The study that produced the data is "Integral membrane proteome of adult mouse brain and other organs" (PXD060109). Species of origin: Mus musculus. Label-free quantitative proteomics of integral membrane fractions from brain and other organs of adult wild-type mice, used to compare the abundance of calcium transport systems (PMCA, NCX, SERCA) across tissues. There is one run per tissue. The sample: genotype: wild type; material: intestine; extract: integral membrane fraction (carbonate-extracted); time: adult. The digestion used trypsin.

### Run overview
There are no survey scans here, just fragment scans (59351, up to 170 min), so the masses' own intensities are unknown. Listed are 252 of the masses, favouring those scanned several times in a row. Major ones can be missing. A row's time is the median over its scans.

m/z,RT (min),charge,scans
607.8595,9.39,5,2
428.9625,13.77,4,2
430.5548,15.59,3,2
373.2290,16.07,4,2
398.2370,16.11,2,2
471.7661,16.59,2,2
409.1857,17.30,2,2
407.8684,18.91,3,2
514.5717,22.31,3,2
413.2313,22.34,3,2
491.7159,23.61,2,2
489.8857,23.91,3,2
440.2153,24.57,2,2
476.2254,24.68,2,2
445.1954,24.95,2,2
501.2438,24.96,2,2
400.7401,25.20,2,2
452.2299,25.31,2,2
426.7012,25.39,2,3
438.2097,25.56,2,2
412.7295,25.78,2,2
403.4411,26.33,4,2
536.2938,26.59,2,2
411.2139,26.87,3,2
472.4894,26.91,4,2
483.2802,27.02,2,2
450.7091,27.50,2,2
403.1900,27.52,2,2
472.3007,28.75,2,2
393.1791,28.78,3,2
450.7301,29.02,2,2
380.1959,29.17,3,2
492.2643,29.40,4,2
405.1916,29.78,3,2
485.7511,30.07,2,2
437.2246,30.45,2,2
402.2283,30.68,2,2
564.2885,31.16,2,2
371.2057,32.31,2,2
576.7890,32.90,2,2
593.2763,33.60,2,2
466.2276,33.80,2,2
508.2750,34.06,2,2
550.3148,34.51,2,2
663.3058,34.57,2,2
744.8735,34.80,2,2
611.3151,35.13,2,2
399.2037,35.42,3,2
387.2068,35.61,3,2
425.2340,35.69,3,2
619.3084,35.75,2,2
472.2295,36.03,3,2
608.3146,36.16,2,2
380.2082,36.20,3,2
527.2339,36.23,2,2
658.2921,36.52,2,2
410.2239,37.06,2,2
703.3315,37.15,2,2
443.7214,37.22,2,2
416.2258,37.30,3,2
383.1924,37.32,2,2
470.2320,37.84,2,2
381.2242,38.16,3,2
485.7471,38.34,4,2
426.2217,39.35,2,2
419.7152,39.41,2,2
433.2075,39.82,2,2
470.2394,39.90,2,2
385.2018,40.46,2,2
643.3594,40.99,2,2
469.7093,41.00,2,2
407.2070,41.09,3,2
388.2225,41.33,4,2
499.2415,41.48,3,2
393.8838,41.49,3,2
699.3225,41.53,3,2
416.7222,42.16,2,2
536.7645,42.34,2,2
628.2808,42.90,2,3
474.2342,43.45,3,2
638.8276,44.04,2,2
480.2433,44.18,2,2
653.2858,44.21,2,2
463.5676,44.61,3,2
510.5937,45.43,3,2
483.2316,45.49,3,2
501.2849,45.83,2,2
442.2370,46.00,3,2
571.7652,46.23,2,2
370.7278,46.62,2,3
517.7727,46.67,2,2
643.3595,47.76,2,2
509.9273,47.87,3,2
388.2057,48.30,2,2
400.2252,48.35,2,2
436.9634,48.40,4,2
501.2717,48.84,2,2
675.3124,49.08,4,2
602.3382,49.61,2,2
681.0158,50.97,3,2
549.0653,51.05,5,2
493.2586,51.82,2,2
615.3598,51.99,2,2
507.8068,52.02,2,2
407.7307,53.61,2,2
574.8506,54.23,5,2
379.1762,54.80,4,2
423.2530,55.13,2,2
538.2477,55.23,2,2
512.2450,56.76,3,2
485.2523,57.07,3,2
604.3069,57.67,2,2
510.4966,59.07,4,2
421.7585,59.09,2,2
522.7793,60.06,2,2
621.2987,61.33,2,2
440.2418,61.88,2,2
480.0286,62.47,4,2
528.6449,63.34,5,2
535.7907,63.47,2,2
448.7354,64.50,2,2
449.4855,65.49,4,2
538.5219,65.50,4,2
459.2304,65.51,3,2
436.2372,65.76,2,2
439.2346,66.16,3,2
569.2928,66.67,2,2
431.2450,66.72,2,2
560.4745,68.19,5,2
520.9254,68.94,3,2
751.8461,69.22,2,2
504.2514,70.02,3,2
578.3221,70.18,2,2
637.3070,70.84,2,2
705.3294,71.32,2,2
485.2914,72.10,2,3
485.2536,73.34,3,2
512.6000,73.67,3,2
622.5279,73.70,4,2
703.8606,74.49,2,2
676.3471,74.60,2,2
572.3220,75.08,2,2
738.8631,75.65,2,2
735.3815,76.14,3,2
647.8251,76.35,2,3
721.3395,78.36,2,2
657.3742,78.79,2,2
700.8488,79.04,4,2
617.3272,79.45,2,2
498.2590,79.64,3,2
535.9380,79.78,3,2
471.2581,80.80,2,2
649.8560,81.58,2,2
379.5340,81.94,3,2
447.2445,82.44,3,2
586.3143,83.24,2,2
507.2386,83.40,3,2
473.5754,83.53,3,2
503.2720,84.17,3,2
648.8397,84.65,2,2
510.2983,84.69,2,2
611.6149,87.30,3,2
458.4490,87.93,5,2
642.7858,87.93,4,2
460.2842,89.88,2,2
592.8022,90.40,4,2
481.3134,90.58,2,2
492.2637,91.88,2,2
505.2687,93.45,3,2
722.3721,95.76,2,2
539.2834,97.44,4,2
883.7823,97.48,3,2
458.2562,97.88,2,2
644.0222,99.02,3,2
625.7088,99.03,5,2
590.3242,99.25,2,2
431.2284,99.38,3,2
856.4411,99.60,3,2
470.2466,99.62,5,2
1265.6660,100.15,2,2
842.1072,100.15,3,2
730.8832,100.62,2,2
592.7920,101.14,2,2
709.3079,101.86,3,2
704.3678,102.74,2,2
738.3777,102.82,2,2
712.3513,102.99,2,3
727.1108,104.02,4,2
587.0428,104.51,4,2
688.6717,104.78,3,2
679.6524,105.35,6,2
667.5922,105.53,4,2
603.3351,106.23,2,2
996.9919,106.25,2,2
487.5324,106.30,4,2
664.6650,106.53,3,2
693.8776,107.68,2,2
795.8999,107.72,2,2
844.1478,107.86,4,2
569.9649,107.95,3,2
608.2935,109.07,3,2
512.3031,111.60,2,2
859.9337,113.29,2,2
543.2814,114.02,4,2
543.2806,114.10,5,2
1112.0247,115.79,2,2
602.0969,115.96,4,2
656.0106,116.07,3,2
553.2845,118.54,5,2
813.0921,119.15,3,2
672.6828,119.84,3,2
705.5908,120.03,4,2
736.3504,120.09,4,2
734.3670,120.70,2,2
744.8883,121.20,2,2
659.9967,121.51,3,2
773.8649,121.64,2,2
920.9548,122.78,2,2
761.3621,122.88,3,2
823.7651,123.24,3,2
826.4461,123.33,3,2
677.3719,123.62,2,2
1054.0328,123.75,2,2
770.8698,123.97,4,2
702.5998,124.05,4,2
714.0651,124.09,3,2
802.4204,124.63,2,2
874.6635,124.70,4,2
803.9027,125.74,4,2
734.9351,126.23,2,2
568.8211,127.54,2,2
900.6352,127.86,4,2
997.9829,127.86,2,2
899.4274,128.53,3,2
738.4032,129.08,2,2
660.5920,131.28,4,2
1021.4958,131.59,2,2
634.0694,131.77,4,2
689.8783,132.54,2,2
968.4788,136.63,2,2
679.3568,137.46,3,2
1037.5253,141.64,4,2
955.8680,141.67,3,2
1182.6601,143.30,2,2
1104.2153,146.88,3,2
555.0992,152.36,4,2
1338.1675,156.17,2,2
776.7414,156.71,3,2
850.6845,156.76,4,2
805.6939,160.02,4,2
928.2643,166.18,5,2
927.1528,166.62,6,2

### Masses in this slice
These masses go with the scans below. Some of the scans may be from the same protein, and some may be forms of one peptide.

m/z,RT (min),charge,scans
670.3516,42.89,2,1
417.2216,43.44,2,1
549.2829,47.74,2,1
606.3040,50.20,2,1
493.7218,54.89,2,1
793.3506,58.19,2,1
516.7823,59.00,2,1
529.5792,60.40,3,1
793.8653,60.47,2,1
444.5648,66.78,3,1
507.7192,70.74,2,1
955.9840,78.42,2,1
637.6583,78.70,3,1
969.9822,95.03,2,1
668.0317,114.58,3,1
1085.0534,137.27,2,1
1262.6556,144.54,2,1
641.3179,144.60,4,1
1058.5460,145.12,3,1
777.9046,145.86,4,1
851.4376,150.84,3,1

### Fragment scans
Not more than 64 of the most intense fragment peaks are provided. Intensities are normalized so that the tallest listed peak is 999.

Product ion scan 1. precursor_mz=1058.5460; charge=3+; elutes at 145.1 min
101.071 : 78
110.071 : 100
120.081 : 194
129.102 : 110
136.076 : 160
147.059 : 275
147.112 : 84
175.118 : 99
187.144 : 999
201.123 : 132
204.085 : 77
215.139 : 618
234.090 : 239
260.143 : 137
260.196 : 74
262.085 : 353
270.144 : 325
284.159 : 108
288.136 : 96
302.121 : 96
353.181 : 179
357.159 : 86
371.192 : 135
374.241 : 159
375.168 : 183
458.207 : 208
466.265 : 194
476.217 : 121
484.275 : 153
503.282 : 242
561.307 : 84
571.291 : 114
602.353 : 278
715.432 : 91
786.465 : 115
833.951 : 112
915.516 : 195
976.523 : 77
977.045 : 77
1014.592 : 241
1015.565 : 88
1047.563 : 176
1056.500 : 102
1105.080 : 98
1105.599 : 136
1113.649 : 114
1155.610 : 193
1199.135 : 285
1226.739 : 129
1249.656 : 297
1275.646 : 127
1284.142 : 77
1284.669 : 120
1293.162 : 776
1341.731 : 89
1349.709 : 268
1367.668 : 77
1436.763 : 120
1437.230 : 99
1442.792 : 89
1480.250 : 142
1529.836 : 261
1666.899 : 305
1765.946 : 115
Fragment annotation:
y1	147.112
y2	260.196
y3	374.241
y4	503.282
y5	602.353
y6	715.432
y7	786.465
y8	915.516
y9	1014.592
y10	1113.649
y11	1226.739
y13	1442.792
y14	1529.836
y15	1666.899
y15 2+	833.951
y16	1765.946
y18 2+	976.523
y20 2+	1047.563
y21 2+	1105.080
y22 2+	1155.610
y23 2+	1199.135
y24 2+	1249.656
y25 2+	1293.162
y26 2+	1349.709
y28 2+	1480.250
b2	215.139
b4	476.217
y1-H2O	129.102
y25-H2O 2+	1284.142
y25-NH3 2+	1284.669
b3-H2O	284.159
b4-H2O	458.207
b5-H2O	571.291
a2	187.144
internal LS	201.123
internal SC[Propionamide]-CO	234.090
internal C[Propionamide]L-CO	260.143
internal SC[Propionamide]	262.085
internal C[Propionamide]L	288.136
internal LSC[Propionamide]-H2O	357.159
internal LSC[Propionamide]	375.168
imm H	110.071
Putative peptide: TLSC[Propionamide]LSTSTDAASVVHSTDLVVEAIVENLK
Match confidence: more likely than not

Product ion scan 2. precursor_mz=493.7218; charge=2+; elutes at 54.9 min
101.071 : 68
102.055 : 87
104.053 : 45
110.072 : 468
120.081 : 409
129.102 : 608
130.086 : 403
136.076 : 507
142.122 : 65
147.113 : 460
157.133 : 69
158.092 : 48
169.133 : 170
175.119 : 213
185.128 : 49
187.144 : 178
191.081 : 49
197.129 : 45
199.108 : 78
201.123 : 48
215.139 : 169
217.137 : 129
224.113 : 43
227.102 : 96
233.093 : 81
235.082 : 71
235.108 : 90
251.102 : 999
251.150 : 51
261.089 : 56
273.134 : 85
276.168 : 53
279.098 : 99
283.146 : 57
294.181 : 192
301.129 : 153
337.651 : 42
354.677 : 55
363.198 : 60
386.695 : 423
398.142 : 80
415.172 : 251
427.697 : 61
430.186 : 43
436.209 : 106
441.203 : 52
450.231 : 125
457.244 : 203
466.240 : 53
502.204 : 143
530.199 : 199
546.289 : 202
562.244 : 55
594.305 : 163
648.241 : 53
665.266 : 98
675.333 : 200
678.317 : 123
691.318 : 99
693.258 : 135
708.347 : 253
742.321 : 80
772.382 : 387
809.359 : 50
Fragment annotation:
y1	147.113
y2	294.181
y3	457.244
y4	594.305
y5	708.347
y5 2+	354.677
y6 2+	436.209
b2	279.098
b4	530.199
b5	693.258
y1-H2O	129.102
y1-NH3	130.086
y5-NH3	691.318
y6-NH3 2+	427.697
b2-H2O	261.089
a2	251.102
a4	502.204
a5	665.266
internal HY-CO	273.134
internal HY	301.129
internal YNH	415.172
internal NHYF	562.244
imm H	110.072
imm F	120.081
imm Y	136.076
Putative peptide: DYNHYFK
Match confidence: almost certain

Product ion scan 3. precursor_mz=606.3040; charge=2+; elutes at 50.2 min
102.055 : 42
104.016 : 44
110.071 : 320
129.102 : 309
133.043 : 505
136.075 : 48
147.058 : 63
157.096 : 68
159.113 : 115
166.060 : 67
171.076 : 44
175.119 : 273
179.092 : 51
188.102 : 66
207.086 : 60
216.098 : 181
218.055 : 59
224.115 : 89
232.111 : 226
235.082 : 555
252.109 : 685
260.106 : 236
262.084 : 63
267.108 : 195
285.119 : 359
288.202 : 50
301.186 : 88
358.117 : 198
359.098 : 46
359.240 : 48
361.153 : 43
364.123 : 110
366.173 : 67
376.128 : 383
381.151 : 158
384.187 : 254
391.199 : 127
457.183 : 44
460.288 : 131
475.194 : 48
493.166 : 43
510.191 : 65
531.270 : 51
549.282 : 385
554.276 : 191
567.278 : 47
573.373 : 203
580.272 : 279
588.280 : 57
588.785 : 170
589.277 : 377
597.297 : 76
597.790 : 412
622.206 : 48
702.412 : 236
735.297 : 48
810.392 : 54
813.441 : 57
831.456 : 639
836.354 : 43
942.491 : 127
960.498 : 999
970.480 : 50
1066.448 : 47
Fragment annotation:
y1	175.119
y2	288.202
y3	359.240
y4	460.288
y5	573.373
y6	702.412
y7	831.456
y8	960.498
y9 2+	549.282
b2	252.109
b3	381.151
b4	510.191
y7-H2O	813.441
y8-H2O	942.491
b2-NH3	235.082
b3-NH3	364.123
b4-NH3	493.166
b5-NH3	622.206
b6-NH3	735.297
a2	224.115
prec-H2O 2+	597.297
prec-NH3 2+	597.790
internal HE	267.108
imm E	102.055
imm H	110.071
Putative peptide: NHEEEITALR
Match confidence: almost certain

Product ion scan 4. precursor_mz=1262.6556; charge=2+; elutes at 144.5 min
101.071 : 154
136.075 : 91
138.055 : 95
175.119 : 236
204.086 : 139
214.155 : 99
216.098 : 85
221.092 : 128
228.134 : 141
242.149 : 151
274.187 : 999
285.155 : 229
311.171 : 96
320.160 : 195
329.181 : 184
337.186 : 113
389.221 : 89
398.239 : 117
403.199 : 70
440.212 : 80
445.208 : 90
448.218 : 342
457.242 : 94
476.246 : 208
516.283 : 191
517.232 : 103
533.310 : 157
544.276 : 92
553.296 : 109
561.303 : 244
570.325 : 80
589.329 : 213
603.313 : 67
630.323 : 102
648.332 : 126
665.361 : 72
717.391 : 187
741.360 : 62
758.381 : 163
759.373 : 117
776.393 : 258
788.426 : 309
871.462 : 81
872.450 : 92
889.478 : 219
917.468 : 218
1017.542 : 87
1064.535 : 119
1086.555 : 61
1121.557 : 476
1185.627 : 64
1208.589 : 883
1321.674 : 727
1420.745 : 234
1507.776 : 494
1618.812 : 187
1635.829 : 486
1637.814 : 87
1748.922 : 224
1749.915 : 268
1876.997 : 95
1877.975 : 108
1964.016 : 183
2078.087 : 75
Fragment annotation:
y1	175.119
y2	274.187
y4	476.246
y5	589.329
y6	717.391
y7	788.426
y8	917.468
y9	1064.535
y10	1121.557
y11	1208.589
y12	1321.674
y13	1420.745
y14	1507.776
y15	1635.829
y16	1748.922
y18	1964.016
b2	221.092
b3	320.160
b4	448.218
b5	561.303
b6	648.332
b7	776.393
b8	889.478
b9	1017.542
y15-NH3	1618.812
b5-NH3	544.276
b6-H2O	630.323
b7-H2O	758.381
b7-NH3	759.373
b8-H2O	871.462
b8-NH3	872.450
b10-H2O	1086.555
b11-H2O	1185.627
a5	533.310
internal QL-CO	214.155
internal SQ	216.098
internal VQ	228.134
internal QL	242.149
internal GVQ	285.155
internal QLS-H2O	311.171
internal QLS	329.181
internal GVQL	398.239
internal QLSQ	457.242
imm Q	101.071
imm Y	136.075
y16 13C	1749.915
Putative peptide: YGVQLSQIQSVISGFEAQLSDVR
Match confidence: almost certain

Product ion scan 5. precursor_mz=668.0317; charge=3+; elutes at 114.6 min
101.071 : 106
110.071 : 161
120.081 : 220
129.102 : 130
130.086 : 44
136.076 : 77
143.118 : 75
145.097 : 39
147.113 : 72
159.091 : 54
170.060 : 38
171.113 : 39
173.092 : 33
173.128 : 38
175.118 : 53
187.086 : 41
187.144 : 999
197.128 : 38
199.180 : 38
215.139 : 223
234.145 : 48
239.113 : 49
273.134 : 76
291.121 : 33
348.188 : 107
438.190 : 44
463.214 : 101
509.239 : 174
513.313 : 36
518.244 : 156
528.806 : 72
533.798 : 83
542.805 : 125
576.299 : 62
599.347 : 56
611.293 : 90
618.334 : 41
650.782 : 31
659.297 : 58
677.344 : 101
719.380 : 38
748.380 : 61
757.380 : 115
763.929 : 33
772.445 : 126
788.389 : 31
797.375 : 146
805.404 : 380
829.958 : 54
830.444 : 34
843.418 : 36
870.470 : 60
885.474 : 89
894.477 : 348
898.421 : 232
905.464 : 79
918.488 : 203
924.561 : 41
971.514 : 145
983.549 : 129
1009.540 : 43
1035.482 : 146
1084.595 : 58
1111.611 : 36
Fragment annotation:
y1	147.113
y2	234.145
y3	348.188
y4	463.214
y5	576.299
y6	677.344
y7	748.380
y8	805.404
y9	918.488
y14 2+	772.445
y15 2+	829.958
y16 2+	894.477
b2	215.139
b7	843.418
b8	971.514
b9	1084.595
b9 2+	542.805
b10 2+	599.347
y1-H2O	129.102
y1-NH3	130.086
y14-NH3 2+	763.929
y16-H2O 2+	885.474
b2-H2O	197.128
b9-H2O 2+	533.798
a2	187.144
internal LG-CO	143.118
internal AT-CO	145.097
internal LG	171.113
internal AT	173.092
internal LRDK	513.313
Putative peptide: TIEDLRDKILGATIDNSK
Match confidence: almost certain

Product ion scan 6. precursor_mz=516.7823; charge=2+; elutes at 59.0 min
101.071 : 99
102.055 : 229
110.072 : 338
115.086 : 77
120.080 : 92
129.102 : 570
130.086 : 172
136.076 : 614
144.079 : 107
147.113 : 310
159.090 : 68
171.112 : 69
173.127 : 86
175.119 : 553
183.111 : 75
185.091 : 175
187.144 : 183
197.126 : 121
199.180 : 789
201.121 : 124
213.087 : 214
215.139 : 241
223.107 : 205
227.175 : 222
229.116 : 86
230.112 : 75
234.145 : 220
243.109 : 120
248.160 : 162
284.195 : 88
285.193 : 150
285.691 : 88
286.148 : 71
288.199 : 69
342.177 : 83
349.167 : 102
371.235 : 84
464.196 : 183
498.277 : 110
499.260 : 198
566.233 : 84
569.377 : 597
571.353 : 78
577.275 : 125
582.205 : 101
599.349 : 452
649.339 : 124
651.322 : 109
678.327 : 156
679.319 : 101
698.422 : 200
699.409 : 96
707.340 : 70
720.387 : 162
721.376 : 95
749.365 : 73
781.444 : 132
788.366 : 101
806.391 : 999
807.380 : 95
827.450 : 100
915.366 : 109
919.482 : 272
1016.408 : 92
Fragment annotation:
y1	147.113
y2	234.145
y3	349.167
y4	464.196
y5	577.275
y6	678.327
y7	749.365
y8	806.391
y9	919.482
b2	227.175
b3	284.195
y1-H2O	129.102
y1-NH3	130.086
y8-H2O	788.366
a2	199.180
internal GAT	230.112
Putative peptide: ILGATIDN[Deamidated]SK
Match confidence: almost certain

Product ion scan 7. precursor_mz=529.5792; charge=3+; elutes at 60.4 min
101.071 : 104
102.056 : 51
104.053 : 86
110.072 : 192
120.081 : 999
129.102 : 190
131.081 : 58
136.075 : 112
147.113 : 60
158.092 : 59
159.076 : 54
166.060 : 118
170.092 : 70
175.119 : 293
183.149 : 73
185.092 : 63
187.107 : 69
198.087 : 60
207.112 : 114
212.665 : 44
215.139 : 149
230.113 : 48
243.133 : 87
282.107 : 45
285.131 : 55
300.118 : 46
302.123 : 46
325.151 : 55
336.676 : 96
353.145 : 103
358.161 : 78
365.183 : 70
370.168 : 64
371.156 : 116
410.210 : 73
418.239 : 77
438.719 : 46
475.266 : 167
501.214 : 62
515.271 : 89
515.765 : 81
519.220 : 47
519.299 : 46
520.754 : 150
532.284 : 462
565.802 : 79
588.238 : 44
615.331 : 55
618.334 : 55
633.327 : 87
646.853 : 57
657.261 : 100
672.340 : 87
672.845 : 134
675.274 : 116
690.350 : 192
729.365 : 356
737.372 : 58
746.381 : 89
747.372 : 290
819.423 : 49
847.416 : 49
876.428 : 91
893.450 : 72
Fragment annotation:
y1	175.119
y4	418.239
y5	475.266
y6	532.284
y7	633.327
y8	690.350
y9	747.372
b2	230.113
b5	519.220
y1-NH3	158.092
y8-H2O	672.340
y8-H2O 2+	336.676
y9-H2O	729.365
y9-H2O 2+	365.183
y10-H2O	876.428
y10-H2O 2+	438.719
b3-NH3	300.118
b4-H2O	370.168
b4-NH3	371.156
b5-H2O	501.214
b6-H2O	588.238
b7-H2O	675.274
a1	101.071
internal SA-CO	131.081
internal SA	159.076
internal SV	187.107
imm M	104.053
imm F	120.081
Putative peptide: QTSAMSSFGGTGGGSVR
Match confidence: almost certain

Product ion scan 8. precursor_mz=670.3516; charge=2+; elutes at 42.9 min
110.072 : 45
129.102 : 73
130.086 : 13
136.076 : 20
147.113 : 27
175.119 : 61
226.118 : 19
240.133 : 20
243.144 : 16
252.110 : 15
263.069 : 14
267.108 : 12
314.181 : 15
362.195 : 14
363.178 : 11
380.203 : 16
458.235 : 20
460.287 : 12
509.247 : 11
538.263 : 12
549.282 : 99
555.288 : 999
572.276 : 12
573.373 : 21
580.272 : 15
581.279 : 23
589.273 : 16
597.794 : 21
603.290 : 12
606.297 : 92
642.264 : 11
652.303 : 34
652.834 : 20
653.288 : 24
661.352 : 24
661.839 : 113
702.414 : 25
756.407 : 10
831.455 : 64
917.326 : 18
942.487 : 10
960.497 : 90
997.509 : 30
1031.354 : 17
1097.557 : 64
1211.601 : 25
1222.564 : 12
Compared with scan 3, the neutral mass is about 128.10 Da heavier. Recurring here: that scan's y1, y4, y5, y6, y7, y8 and y9 2+. Shifted by that mass: scan 3's b2 to 380.203 (b3 here), b3 to 509.247 (b4 here).
Fragment annotation:
y1	175.119
y4	460.287
y5	573.373
y6	702.414
y7	831.455
y8	960.497
y9	1097.557
y9 2+	549.282
y10	1211.601
y10 2+	606.297
b2	243.144
b3	380.203
b4	509.247
y8-H2O	942.487
y10-NH3 2+	597.794
b2-NH3	226.118
b3-H2O	362.195
b3-NH3	363.178
prec-H2O 2+	661.352
prec-NH3 2+	661.839
imm H	110.072
Putative peptide: KNHEEEITALR
Match confidence: highly likely

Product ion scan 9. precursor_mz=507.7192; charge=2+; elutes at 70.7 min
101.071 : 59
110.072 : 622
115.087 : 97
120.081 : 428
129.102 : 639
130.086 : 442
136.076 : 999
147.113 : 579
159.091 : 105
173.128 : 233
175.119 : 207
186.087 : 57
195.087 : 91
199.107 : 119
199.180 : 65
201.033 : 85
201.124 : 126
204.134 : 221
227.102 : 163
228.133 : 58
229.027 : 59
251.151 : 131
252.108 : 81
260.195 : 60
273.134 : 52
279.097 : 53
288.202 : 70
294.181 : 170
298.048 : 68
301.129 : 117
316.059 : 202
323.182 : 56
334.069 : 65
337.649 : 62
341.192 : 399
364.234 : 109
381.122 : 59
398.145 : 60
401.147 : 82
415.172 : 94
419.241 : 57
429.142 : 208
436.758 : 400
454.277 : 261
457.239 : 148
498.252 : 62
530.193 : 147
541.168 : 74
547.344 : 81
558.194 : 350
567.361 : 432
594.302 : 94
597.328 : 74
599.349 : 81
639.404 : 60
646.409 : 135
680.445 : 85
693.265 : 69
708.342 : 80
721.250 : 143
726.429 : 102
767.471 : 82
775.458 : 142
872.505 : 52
Compared with scan 2, the neutral mass is about 27.99 Da heavier. Recurring here: that scan's y1, y2, y3, y4 and y5. Shifted by that mass: scan 2's b4 to 558.194, b5 to 721.250.
Fragment annotation:
y1	147.113
y2	294.181
y3	457.239
y4	594.302
y5	708.342
b4	558.194
b5	721.250
y1-H2O	129.102
y1-NH3	130.086
b4-NH3	541.168
a2	279.097
a5	693.265
internal YNH	415.172
imm H	110.072
imm F	120.081
imm Y	136.076
Putative peptide: [Formyl]-DYNHYFK
Match confidence: more likely than not

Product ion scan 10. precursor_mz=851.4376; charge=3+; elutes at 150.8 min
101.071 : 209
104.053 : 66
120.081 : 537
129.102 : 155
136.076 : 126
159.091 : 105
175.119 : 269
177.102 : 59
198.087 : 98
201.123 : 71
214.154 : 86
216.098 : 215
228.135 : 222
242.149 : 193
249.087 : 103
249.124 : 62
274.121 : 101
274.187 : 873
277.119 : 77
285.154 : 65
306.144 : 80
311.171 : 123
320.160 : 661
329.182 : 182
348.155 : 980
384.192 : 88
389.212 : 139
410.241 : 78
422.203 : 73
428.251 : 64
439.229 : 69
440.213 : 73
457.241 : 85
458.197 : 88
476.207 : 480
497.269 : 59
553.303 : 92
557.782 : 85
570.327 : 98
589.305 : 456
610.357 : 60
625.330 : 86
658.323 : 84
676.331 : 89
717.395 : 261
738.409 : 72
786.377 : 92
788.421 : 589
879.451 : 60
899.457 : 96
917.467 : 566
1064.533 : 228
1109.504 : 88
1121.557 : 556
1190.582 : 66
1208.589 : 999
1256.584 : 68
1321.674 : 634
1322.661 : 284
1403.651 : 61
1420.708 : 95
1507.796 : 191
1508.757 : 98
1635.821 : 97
Against scan 4, this peptide measures about 27.99 Da heavier. The peaks in common include scan 4's y2, y6, y7, y9, y10, y11, y12 and y14. Shifted by that mass: that scan's b2 to 249.087, b3 to 348.155, b4 to 476.207, b5 to 589.305, b6 to 676.331.
Fragment annotation:
y1	175.119
y2	274.187
y3	389.212
y6	717.395
y7	788.421
y9	1064.533
y10	1121.557
y11	1208.589
y12	1321.674
y14	1507.796
b2	249.087
b3	348.155
b4	476.207
b5	589.305
b6	676.331
b8	917.467
b15	1635.821
y11-H2O	1190.582
b4-H2O	458.197
b6-H2O	658.323
b7-H2O	786.377
b8-H2O	899.457
a3	320.160
internal SQ-H2O	198.087
internal LS	201.123
internal QL-CO	214.154
internal SQ	216.098
internal VQ	228.135
internal QL	242.149
internal FE-CO	249.124
internal FE	277.119
internal GVQ	285.154
internal QLS-H2O	311.171
internal QLS	329.182
internal VQLS	428.251
internal QLSQ	457.241
imm Q	101.071
imm F	120.081
imm Y	136.076
Putative peptide: [Formyl]-YGVQLSQIQSVISGFEAQLSDVR
Match confidence: highly likely

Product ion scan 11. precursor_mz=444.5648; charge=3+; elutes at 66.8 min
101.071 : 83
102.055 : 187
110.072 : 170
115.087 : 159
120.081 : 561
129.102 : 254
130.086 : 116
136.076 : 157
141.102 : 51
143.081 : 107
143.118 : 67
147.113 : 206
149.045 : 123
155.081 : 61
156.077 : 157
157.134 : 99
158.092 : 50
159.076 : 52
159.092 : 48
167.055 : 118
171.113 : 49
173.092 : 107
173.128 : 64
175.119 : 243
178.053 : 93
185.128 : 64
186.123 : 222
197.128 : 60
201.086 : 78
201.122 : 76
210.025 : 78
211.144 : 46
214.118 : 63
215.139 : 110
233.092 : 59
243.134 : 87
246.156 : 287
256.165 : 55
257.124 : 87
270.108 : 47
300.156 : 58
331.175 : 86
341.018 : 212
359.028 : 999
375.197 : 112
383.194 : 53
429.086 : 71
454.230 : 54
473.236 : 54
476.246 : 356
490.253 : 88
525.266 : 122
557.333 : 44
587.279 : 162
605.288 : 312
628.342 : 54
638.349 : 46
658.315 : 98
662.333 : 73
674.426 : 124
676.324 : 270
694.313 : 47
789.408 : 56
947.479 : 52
Fragment annotation:
y1	175.119
y2	246.156
y3	375.197
y4	476.246
y5	605.288
y6	676.324
y7	789.408
y9	947.479
b2	143.081
b3	256.165
y1-NH3	158.092
y5-H2O	587.279
y6-H2O	658.315
b6-H2O	525.266
b7-H2O	638.349
a2	115.087
internal LEG	300.156
imm E	102.055
Putative peptide: AALEGTLAETEAR
Match confidence: almost certain

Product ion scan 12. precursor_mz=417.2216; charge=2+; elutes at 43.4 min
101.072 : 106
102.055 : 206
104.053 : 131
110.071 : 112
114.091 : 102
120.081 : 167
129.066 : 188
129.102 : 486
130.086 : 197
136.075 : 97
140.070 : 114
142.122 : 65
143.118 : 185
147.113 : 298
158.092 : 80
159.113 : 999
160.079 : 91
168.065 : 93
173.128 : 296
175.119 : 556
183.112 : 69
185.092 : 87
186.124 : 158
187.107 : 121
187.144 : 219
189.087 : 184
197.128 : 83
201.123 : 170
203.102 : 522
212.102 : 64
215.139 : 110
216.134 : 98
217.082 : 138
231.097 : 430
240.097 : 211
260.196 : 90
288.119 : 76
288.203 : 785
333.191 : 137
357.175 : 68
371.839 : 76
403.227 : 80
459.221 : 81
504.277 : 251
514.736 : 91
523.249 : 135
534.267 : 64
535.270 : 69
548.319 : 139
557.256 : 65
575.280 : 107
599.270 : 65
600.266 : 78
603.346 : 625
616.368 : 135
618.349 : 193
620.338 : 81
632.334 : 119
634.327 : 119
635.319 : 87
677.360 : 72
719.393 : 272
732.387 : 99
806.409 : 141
Fragment annotation:
y1	175.119
y2	288.203
y3	403.227
y4	504.277
y5	603.346
y6	732.387
b2	231.097
y1-NH3	158.092
a2	203.102
imm E	102.055
Putative peptide: TEVTDLR
Match confidence: almost certain

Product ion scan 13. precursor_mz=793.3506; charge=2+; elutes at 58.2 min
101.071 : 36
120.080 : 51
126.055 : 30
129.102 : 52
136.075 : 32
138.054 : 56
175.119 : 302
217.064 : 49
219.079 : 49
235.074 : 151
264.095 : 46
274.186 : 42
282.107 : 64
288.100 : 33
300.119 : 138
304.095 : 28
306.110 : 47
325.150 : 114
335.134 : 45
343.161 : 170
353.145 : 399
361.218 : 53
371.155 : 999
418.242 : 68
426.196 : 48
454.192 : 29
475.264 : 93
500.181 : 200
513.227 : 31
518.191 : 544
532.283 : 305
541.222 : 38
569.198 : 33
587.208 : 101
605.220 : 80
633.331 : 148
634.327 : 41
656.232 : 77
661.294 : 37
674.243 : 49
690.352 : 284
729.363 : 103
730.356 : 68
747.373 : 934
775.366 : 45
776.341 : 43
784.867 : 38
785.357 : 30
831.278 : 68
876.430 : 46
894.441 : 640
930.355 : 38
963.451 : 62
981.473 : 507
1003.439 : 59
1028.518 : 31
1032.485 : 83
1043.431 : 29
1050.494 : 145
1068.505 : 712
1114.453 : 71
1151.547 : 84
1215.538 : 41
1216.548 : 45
Against scan 7, this peptide measures about 1.03 Da lighter. The peaks in common include scan 7's y1, y4, y5, y6, y7, y8 and y9. Shifted by that mass: that scan's b5 to 518.191.
Fragment annotation:
y1	175.119
y2	274.186
y3	361.218
y4	418.242
y5	475.264
y6	532.283
y7	633.331
y8	690.352
y9	747.373
y10	894.441
y11	981.473
y12	1068.505
y13	1215.538
b3	300.119
b4	371.155
b5	518.191
b6	605.220
y9-H2O	729.363
y10-H2O	876.430
y12-H2O	1050.494
y13-CH4SO	1151.547
b3-H2O	282.107
b4-H2O	353.145
b5-CH4SO	454.192
b5-H2O	500.181
b6-CH4SO	541.222
b6-H2O	587.208
b7-H2O	674.243
a4	343.161
internal M[Oxidation]S-H2O	217.064
internal AM[Oxidation]	219.079
internal M[Oxidation]S	235.074
internal SAM[Oxidation]-H2O	288.100
internal SAM[Oxidation]	306.110
imm Q	101.071
imm F	120.080
y13 13C	1216.548
Putative peptide: [Gln->pyro-Glu]-QTSAM[Oxidation]SSFGGTGGGSVR
Match confidence: almost certain

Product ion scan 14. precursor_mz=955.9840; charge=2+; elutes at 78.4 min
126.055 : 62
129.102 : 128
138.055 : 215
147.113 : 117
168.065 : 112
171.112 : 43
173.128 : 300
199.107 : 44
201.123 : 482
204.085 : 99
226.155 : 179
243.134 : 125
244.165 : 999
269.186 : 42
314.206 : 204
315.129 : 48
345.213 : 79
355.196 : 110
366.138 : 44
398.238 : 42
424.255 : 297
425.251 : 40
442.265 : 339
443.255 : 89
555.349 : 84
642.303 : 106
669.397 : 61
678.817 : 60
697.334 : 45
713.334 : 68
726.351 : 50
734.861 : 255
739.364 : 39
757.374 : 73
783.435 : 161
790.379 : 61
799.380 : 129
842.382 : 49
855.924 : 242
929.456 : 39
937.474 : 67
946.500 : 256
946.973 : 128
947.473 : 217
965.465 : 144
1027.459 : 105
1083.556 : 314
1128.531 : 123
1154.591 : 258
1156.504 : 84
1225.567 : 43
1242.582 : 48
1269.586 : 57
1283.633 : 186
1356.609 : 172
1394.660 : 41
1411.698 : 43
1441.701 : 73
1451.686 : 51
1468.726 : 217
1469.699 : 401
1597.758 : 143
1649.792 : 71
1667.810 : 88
Fragment annotation:
y1	147.113
y2	244.165
y3	345.213
y4	442.265
y5	555.349
y6	669.397
y7	783.435
y8	946.500
y9	1083.556
y10	1154.591
y11	1283.633
y12	1411.698
y13	1468.726
y13 2+	734.861
y14	1597.758
y14 2+	799.380
y15 2+	855.924
b2	201.123
b3	314.206
b4	443.255
b7	757.374
b9	965.465
b10	1128.531
b11	1242.582
b12	1356.609
b12 2+	678.817
b13	1469.699
b15	1667.810
y1-H2O	129.102
y2-H2O	226.155
y4-H2O	424.255
y12-NH3	1394.660
y14-H2O 2+	790.379
b7-H2O	739.364
b13-H2O	1451.686
b13-H2O 2+	726.351
b15-H2O	1649.792
a2	173.128
a9	937.474
a13	1441.701
prec-H2O 2+	946.973
prec-NH3 2+	947.473
internal PT-CO	171.112
internal PT	199.107
internal LE	243.134
internal EGQ	315.129
Putative peptide: SLLEGQEAHYNNLPTPK
Match confidence: almost certain

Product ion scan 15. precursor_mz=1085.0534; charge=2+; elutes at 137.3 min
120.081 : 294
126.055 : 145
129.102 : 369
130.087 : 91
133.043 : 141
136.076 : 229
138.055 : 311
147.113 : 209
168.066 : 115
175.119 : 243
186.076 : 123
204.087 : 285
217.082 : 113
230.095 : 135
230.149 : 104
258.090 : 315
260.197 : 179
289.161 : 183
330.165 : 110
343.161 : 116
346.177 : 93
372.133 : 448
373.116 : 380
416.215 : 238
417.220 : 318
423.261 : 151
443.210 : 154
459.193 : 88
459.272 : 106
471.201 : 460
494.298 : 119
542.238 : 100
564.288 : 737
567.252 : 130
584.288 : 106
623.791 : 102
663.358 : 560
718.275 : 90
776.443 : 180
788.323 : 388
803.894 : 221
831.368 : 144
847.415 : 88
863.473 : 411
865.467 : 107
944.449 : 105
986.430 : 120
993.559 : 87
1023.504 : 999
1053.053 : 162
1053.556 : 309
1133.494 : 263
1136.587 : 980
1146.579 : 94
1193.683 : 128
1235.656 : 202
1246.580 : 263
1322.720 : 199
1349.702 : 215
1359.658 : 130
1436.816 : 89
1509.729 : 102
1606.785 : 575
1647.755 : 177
Fragment annotation:
y1	147.113
y2	260.197
y3	423.261
y4	494.298
y7	865.467
y8	993.559
y10	1193.683
y11	1322.720
b2	217.082
b3	330.165
y1-H2O	129.102
y1-NH3	130.087
prec-CH4SO 2+	1053.053
imm Y	136.076
prec-CH4SO 2+ 13C	1053.556
Putative peptide: TDLEM[Oxidation]QIESLKEELAYLK
Match confidence: highly likely

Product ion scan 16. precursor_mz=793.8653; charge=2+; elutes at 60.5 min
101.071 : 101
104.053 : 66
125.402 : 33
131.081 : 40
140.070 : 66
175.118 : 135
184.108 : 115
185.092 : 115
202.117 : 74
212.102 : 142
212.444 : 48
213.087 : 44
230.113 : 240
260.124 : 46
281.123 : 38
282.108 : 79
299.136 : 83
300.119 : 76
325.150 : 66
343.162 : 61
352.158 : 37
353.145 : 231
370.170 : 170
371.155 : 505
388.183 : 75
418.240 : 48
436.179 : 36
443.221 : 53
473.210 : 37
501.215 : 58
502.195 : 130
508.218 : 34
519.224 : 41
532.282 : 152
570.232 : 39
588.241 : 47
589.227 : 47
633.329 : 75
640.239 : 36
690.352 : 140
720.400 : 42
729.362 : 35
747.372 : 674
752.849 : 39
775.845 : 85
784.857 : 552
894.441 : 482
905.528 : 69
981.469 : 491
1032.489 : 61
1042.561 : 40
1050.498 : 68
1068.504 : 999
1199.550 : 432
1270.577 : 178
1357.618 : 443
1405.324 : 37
The same neutral mass as scan 7, at another charge and at about the same time. Recurring here: that scan's b2, b5, y1, y4, y6, y7, y8 and y9.
Fragment annotation:
y1	175.118
y4	418.240
y6	532.282
y7	633.329
y8	690.352
y9	747.372
y10	894.441
y11	981.469
y12	1068.504
y13	1199.550
y14	1270.577
y15	1357.618
b2	230.113
b4	388.183
b5	519.224
y9-H2O	729.362
y12-H2O	1050.498
b2-H2O	212.102
b2-NH3	213.087
b3-H2O	299.136
b3-NH3	300.119
b4-H2O	370.170
b4-NH3	371.155
b5-H2O	501.215
b5-NH3	502.195
b6-H2O	588.241
b6-NH3	589.227
a1	101.071
a2	202.117
prec-H2O 2+	784.857
internal TSA	260.124
imm M	104.053
Putative peptide: QTSAMSSFGGTGGGSVR
Match confidence: almost certain

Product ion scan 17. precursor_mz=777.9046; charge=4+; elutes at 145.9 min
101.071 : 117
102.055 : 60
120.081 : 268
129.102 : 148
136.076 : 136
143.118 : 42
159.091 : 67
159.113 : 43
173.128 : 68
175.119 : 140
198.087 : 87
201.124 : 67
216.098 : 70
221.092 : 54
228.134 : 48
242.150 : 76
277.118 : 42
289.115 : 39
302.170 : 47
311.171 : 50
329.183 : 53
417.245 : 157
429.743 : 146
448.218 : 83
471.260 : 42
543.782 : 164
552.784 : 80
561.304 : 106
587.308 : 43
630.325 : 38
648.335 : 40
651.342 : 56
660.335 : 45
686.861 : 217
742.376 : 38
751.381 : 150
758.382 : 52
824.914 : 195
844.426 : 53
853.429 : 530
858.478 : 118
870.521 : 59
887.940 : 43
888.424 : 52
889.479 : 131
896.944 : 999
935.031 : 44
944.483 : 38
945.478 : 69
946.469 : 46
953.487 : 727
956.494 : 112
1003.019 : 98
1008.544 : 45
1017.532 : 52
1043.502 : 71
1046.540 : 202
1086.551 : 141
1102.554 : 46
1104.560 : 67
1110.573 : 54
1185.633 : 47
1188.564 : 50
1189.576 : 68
Compared with scan 4, this peptide measures about 584.29 Da heavier. Recurring here: scan 4's b2, b4, b5, b6, b8, b9 and y1. Shifted by that mass: scan 4's y2 to 858.478 (y7 here).
Fragment annotation:
y1	175.119
y3	417.245
y7	858.478
y7 2+	429.743
y10 2+	587.308
y11 2+	651.342
y12 2+	686.861
y13 2+	751.381
y14 2+	824.914
y15 2+	853.429
y16 2+	896.944
y17 2+	953.487
y18 2+	1003.019
y19 2+	1046.540
y20 2+	1110.573
b2	221.092
b4	448.218
b5	561.304
b6	648.335
b8	889.479
b9	1017.532
b10	1104.560
y6-NH3	742.376
y9-NH3	1043.502
y15-H2O 2+	844.426
y16-H2O 2+	887.940
y16-NH3 2+	888.424
y17-H2O 2+	944.483
b6-H2O	630.325
b7-H2O	758.382
b10-H2O	1086.551
b11-H2O	1185.633
internal LS-CO	173.128
internal SQ-H2O	198.087
internal LS	201.124
internal SQ	216.098
internal VQ	228.134
internal QL	242.150
internal FE	277.118
internal QLS-H2O	311.171
internal QLS	329.183
imm Q	101.071
imm E	102.055
imm F	120.081
imm Y	136.076
Putative peptide: YGVQLSQIQSVISGFEAQLSDVRADIER
Match confidence: almost certain

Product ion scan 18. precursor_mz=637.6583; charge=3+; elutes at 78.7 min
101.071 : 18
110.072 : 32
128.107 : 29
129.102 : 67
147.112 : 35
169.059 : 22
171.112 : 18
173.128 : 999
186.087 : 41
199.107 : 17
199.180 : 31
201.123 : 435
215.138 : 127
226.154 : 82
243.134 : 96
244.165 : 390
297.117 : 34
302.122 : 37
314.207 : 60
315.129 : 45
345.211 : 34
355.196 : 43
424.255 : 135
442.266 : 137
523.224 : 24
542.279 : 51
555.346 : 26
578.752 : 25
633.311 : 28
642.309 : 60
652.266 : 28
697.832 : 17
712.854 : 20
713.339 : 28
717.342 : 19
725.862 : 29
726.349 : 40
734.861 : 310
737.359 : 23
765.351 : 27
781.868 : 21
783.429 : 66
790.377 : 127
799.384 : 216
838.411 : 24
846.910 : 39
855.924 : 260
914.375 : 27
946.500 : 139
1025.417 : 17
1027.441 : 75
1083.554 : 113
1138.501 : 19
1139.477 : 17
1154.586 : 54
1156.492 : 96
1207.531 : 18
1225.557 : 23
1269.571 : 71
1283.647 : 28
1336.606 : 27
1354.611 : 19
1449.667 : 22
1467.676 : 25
Same neutral mass as scan 14, at another charge and at about the same time. Recurring here: that scan's y7, y8, y9, y10, y11, y13 2+, y14 2+ and y15 2+.
Fragment annotation:
y1	147.112
y2	244.165
y3	345.211
y4	442.266
y5	555.346
y7	783.429
y8	946.500
y9	1083.554
y9 2+	542.279
y10	1154.586
y11	1283.647
y13 2+	734.861
y14 2+	799.384
y15 2+	855.924
b2	201.123
b3	314.207
y1-H2O	129.102
y2-H2O	226.154
y4-H2O	424.255
y11-H2O 2+	633.311
y12-NH3 2+	697.832
y13-H2O 2+	725.862
y14-H2O 2+	790.377
y15-H2O 2+	846.910
b11-NH3	1225.557
b13-H2O 2+	726.349
a2	173.128
internal PT-CO	171.112
internal GQ	186.087
internal PT	199.107
internal LE-CO	215.138
internal LE	243.134
internal EGQ-H2O	297.117
internal EGQ	315.129
imm Q	101.071
imm H	110.072
Putative peptide: SLLEGQEAHYNNLPTPK
Match confidence: almost certain

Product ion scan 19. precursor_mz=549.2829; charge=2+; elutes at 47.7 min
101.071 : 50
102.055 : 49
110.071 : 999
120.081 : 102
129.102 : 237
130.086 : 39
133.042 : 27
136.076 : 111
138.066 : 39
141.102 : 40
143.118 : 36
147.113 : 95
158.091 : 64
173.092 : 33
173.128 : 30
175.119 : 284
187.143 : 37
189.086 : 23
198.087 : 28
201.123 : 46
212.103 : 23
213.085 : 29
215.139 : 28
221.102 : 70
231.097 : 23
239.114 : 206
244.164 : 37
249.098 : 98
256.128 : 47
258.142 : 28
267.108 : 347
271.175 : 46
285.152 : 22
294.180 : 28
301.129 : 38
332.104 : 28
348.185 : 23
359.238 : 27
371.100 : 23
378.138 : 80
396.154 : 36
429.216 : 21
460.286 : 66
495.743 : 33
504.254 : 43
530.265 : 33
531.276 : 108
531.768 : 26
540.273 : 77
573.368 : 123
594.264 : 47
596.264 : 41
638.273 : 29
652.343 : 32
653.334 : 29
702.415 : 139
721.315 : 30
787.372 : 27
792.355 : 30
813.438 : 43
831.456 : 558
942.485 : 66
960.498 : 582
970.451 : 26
Compared with scan 3, the neutral mass is about 114.04 Da lighter. The peaks in common include scan 3's y1, y3, y4, y5, y6, y7 and y8. Moved by the same mass: that scan's b3 to 267.108 (b2 here), b4 to 396.154 (b3 here).
Fragment annotation:
y1	175.119
y3	359.238
y4	460.286
y5	573.368
y6	702.415
y7	831.456
y8	960.498
b2	267.108
b3	396.154
b5	638.273
y1-NH3	158.091
y2-NH3	271.175
y7-H2O	813.438
y8-H2O	942.485
b2-H2O	249.098
b3-H2O	378.138
b6-H2O	721.315
b7-H2O	792.355
a2	239.114
prec-H2O 2+	540.273
internal TA	173.092
internal IT-CO	187.143
internal IT	215.139
imm E	102.055
imm H	110.071
Putative peptide: HEEEITALR
Match confidence: almost certain

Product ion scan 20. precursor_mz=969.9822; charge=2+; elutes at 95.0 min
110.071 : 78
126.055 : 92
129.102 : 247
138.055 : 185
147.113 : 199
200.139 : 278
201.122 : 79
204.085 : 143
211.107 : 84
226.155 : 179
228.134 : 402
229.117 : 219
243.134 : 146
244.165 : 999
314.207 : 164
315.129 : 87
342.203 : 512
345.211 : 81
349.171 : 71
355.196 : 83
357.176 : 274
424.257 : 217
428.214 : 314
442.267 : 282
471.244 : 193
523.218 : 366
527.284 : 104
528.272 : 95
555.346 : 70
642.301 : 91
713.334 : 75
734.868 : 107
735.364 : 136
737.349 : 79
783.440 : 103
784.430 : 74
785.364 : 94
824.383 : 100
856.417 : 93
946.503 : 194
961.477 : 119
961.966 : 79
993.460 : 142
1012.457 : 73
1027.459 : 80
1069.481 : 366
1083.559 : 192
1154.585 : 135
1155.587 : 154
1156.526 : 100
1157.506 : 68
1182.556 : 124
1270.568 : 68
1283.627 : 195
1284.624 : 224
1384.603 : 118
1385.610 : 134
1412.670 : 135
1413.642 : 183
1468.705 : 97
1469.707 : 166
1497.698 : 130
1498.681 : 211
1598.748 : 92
Against scan 14, this peptide measures about 28.00 Da heavier. Recurring here: scan 14's y5, y7, y8, y9, y10, y11, y13 and y13 2+. Shifted by that mass: scan 14's b2 to 229.117, b3 to 342.203, b4 to 471.244, b7 to 785.364, b9 to 993.460.
Fragment annotation:
y1	147.113
y2	244.165
y3	345.211
y4	442.267
y5	555.346
y7	783.440
y8	946.503
y9	1083.559
y10	1154.585
y11	1283.627
y13	1468.705
y13 2+	734.868
b2	229.117
b3	342.203
b4	471.244
b5	528.272
b7	785.364
b8	856.417
b9	993.460
b10	1156.526
b11	1270.568
b12	1384.603
b13	1497.698
y1-H2O	129.102
y2-H2O	226.155
y4-H2O	424.257
b2-H2O	211.107
a2	201.122
a3	314.207
a13	1469.707
prec-NH3 2+	961.477
internal NL-CO	200.139
internal NL	228.134
internal LE	243.134
internal EGQ	315.129
internal LEGQ	428.214
imm H	110.071
y13 2+ 13C	735.364
y10 13C	1155.587
y11 13C	1284.624
b12 13C	1385.610
Putative peptide: [Formyl]-SLLEGQEAHYNNLPTPK
Match confidence: more likely than not
Close rivals: S[Formyl]LLEGQEAHYNNLPTPK, less likely

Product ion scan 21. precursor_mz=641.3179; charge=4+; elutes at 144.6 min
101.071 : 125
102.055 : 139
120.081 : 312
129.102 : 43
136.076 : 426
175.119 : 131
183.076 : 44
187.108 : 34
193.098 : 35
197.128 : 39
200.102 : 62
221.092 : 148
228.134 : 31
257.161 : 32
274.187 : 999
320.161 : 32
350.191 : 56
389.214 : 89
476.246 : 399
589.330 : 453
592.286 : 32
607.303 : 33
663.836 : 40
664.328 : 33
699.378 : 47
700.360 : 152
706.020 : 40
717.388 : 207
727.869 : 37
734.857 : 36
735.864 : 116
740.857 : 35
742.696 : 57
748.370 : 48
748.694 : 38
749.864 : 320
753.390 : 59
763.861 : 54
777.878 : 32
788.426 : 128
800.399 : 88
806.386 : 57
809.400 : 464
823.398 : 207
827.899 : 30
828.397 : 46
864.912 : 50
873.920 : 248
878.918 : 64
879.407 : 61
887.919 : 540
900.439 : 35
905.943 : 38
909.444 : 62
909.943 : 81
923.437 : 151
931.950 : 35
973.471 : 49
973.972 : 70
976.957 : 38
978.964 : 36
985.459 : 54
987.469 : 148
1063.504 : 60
Fragment annotation:
y1	175.119
y2	274.187
y3	389.214
y4	476.246
y5	589.330
y6	717.388
y7	788.426
b2	221.092
b3	320.161
y2-NH3	257.161
y6-H2O	699.378
y6-NH3	700.360
y6-H2O 2+	350.191
a2	193.098
internal SV	187.108
internal AQ	200.102
internal VQ	228.134
imm Q	101.071
imm F	120.081
imm Y	136.076
Putative peptide: YGVQLSQIQSVISGFEAQLSDVR, carrying a calcium ion in place of two protons (+37.947 Da) at an undetermined site
Match confidence: about even

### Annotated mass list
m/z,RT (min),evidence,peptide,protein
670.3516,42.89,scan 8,KNHEEEITALR,Krt19 (or a close relative)
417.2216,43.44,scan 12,TEVTDLR,Krt19 (or a close relative)
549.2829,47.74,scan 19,HEEEITALR,Krt19 (or a close relative)
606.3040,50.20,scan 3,NHEEEITALR,Krt19 (or a close relative)
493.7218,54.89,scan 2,DYNHYFK,Krt19 (or a close relative)
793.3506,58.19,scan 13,[Gln->pyro-Glu]-QTSAM[Oxidation]SSFGGTGGGSVR,Krt19 (or a close relative)
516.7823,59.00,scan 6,ILGATIDN[Deamidated]SK,Krt19 (or a close relative)
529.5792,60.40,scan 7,QTSAMSSFGGTGGGSVR,Krt19 (or a close relative)
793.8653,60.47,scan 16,QTSAMSSFGGTGGGSVR,Krt19 (or a close relative)
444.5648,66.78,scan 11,AALEGTLAETEAR,Krt19 (or a close relative)
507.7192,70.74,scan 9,[Formyl]-DYNHYFK (uncertain),"Krt19 (or a close relative), if the peptide is right"
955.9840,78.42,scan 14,SLLEGQEAHYNNLPTPK,Krt19 (or a close relative)
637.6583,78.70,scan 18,SLLEGQEAHYNNLPTPK,Krt19 (or a close relative)
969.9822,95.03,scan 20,[Formyl]-SLLEGQEAHYNNLPTPK (site uncertain),Krt19 (or a close relative)
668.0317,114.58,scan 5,TIEDLRDKILGATIDNSK,Krt19 (or a close relative)
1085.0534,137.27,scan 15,TDLEM[Oxidation]QIESLKEELAYLK,Krt19 (or a close relative)
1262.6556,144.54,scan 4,YGVQLSQIQSVISGFEAQLSDVR,Krt19 (or a close relative)
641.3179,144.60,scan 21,"YGVQLSQIQSVISGFEAQLSDVR plus a calcium ion in place of two protons (+37.947 Da), site not determined (only a guess)","Krt19 (or a close relative), if the peptide is right"
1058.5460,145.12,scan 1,TLSC[Propionamide]LSTSTDAASVVHSTDLVVEAIVENLK (uncertain),"Hadh, if the peptide is right"
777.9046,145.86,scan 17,YGVQLSQIQSVISGFEAQLSDVRADIER,Krt19 (or a close relative)
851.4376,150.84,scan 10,[Formyl]-YGVQLSQIQSVISGFEAQLSDVR,Krt19 (or a close relative)

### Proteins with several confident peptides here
- Scans 2, 3, 4, 5, 6, 7, 8, 10, 11, 12, 13, 14, 15, 16, 17, 18, 19 and 20: 13 peptides of Keratin, type I cytoskeletal 19 (Krt19, P19001). These scans cover residues 8-24, 129-153, 201-229, 297-303, 321-361 and 385-401 of its 403 residues. Scans 9 and 21 may belong here too.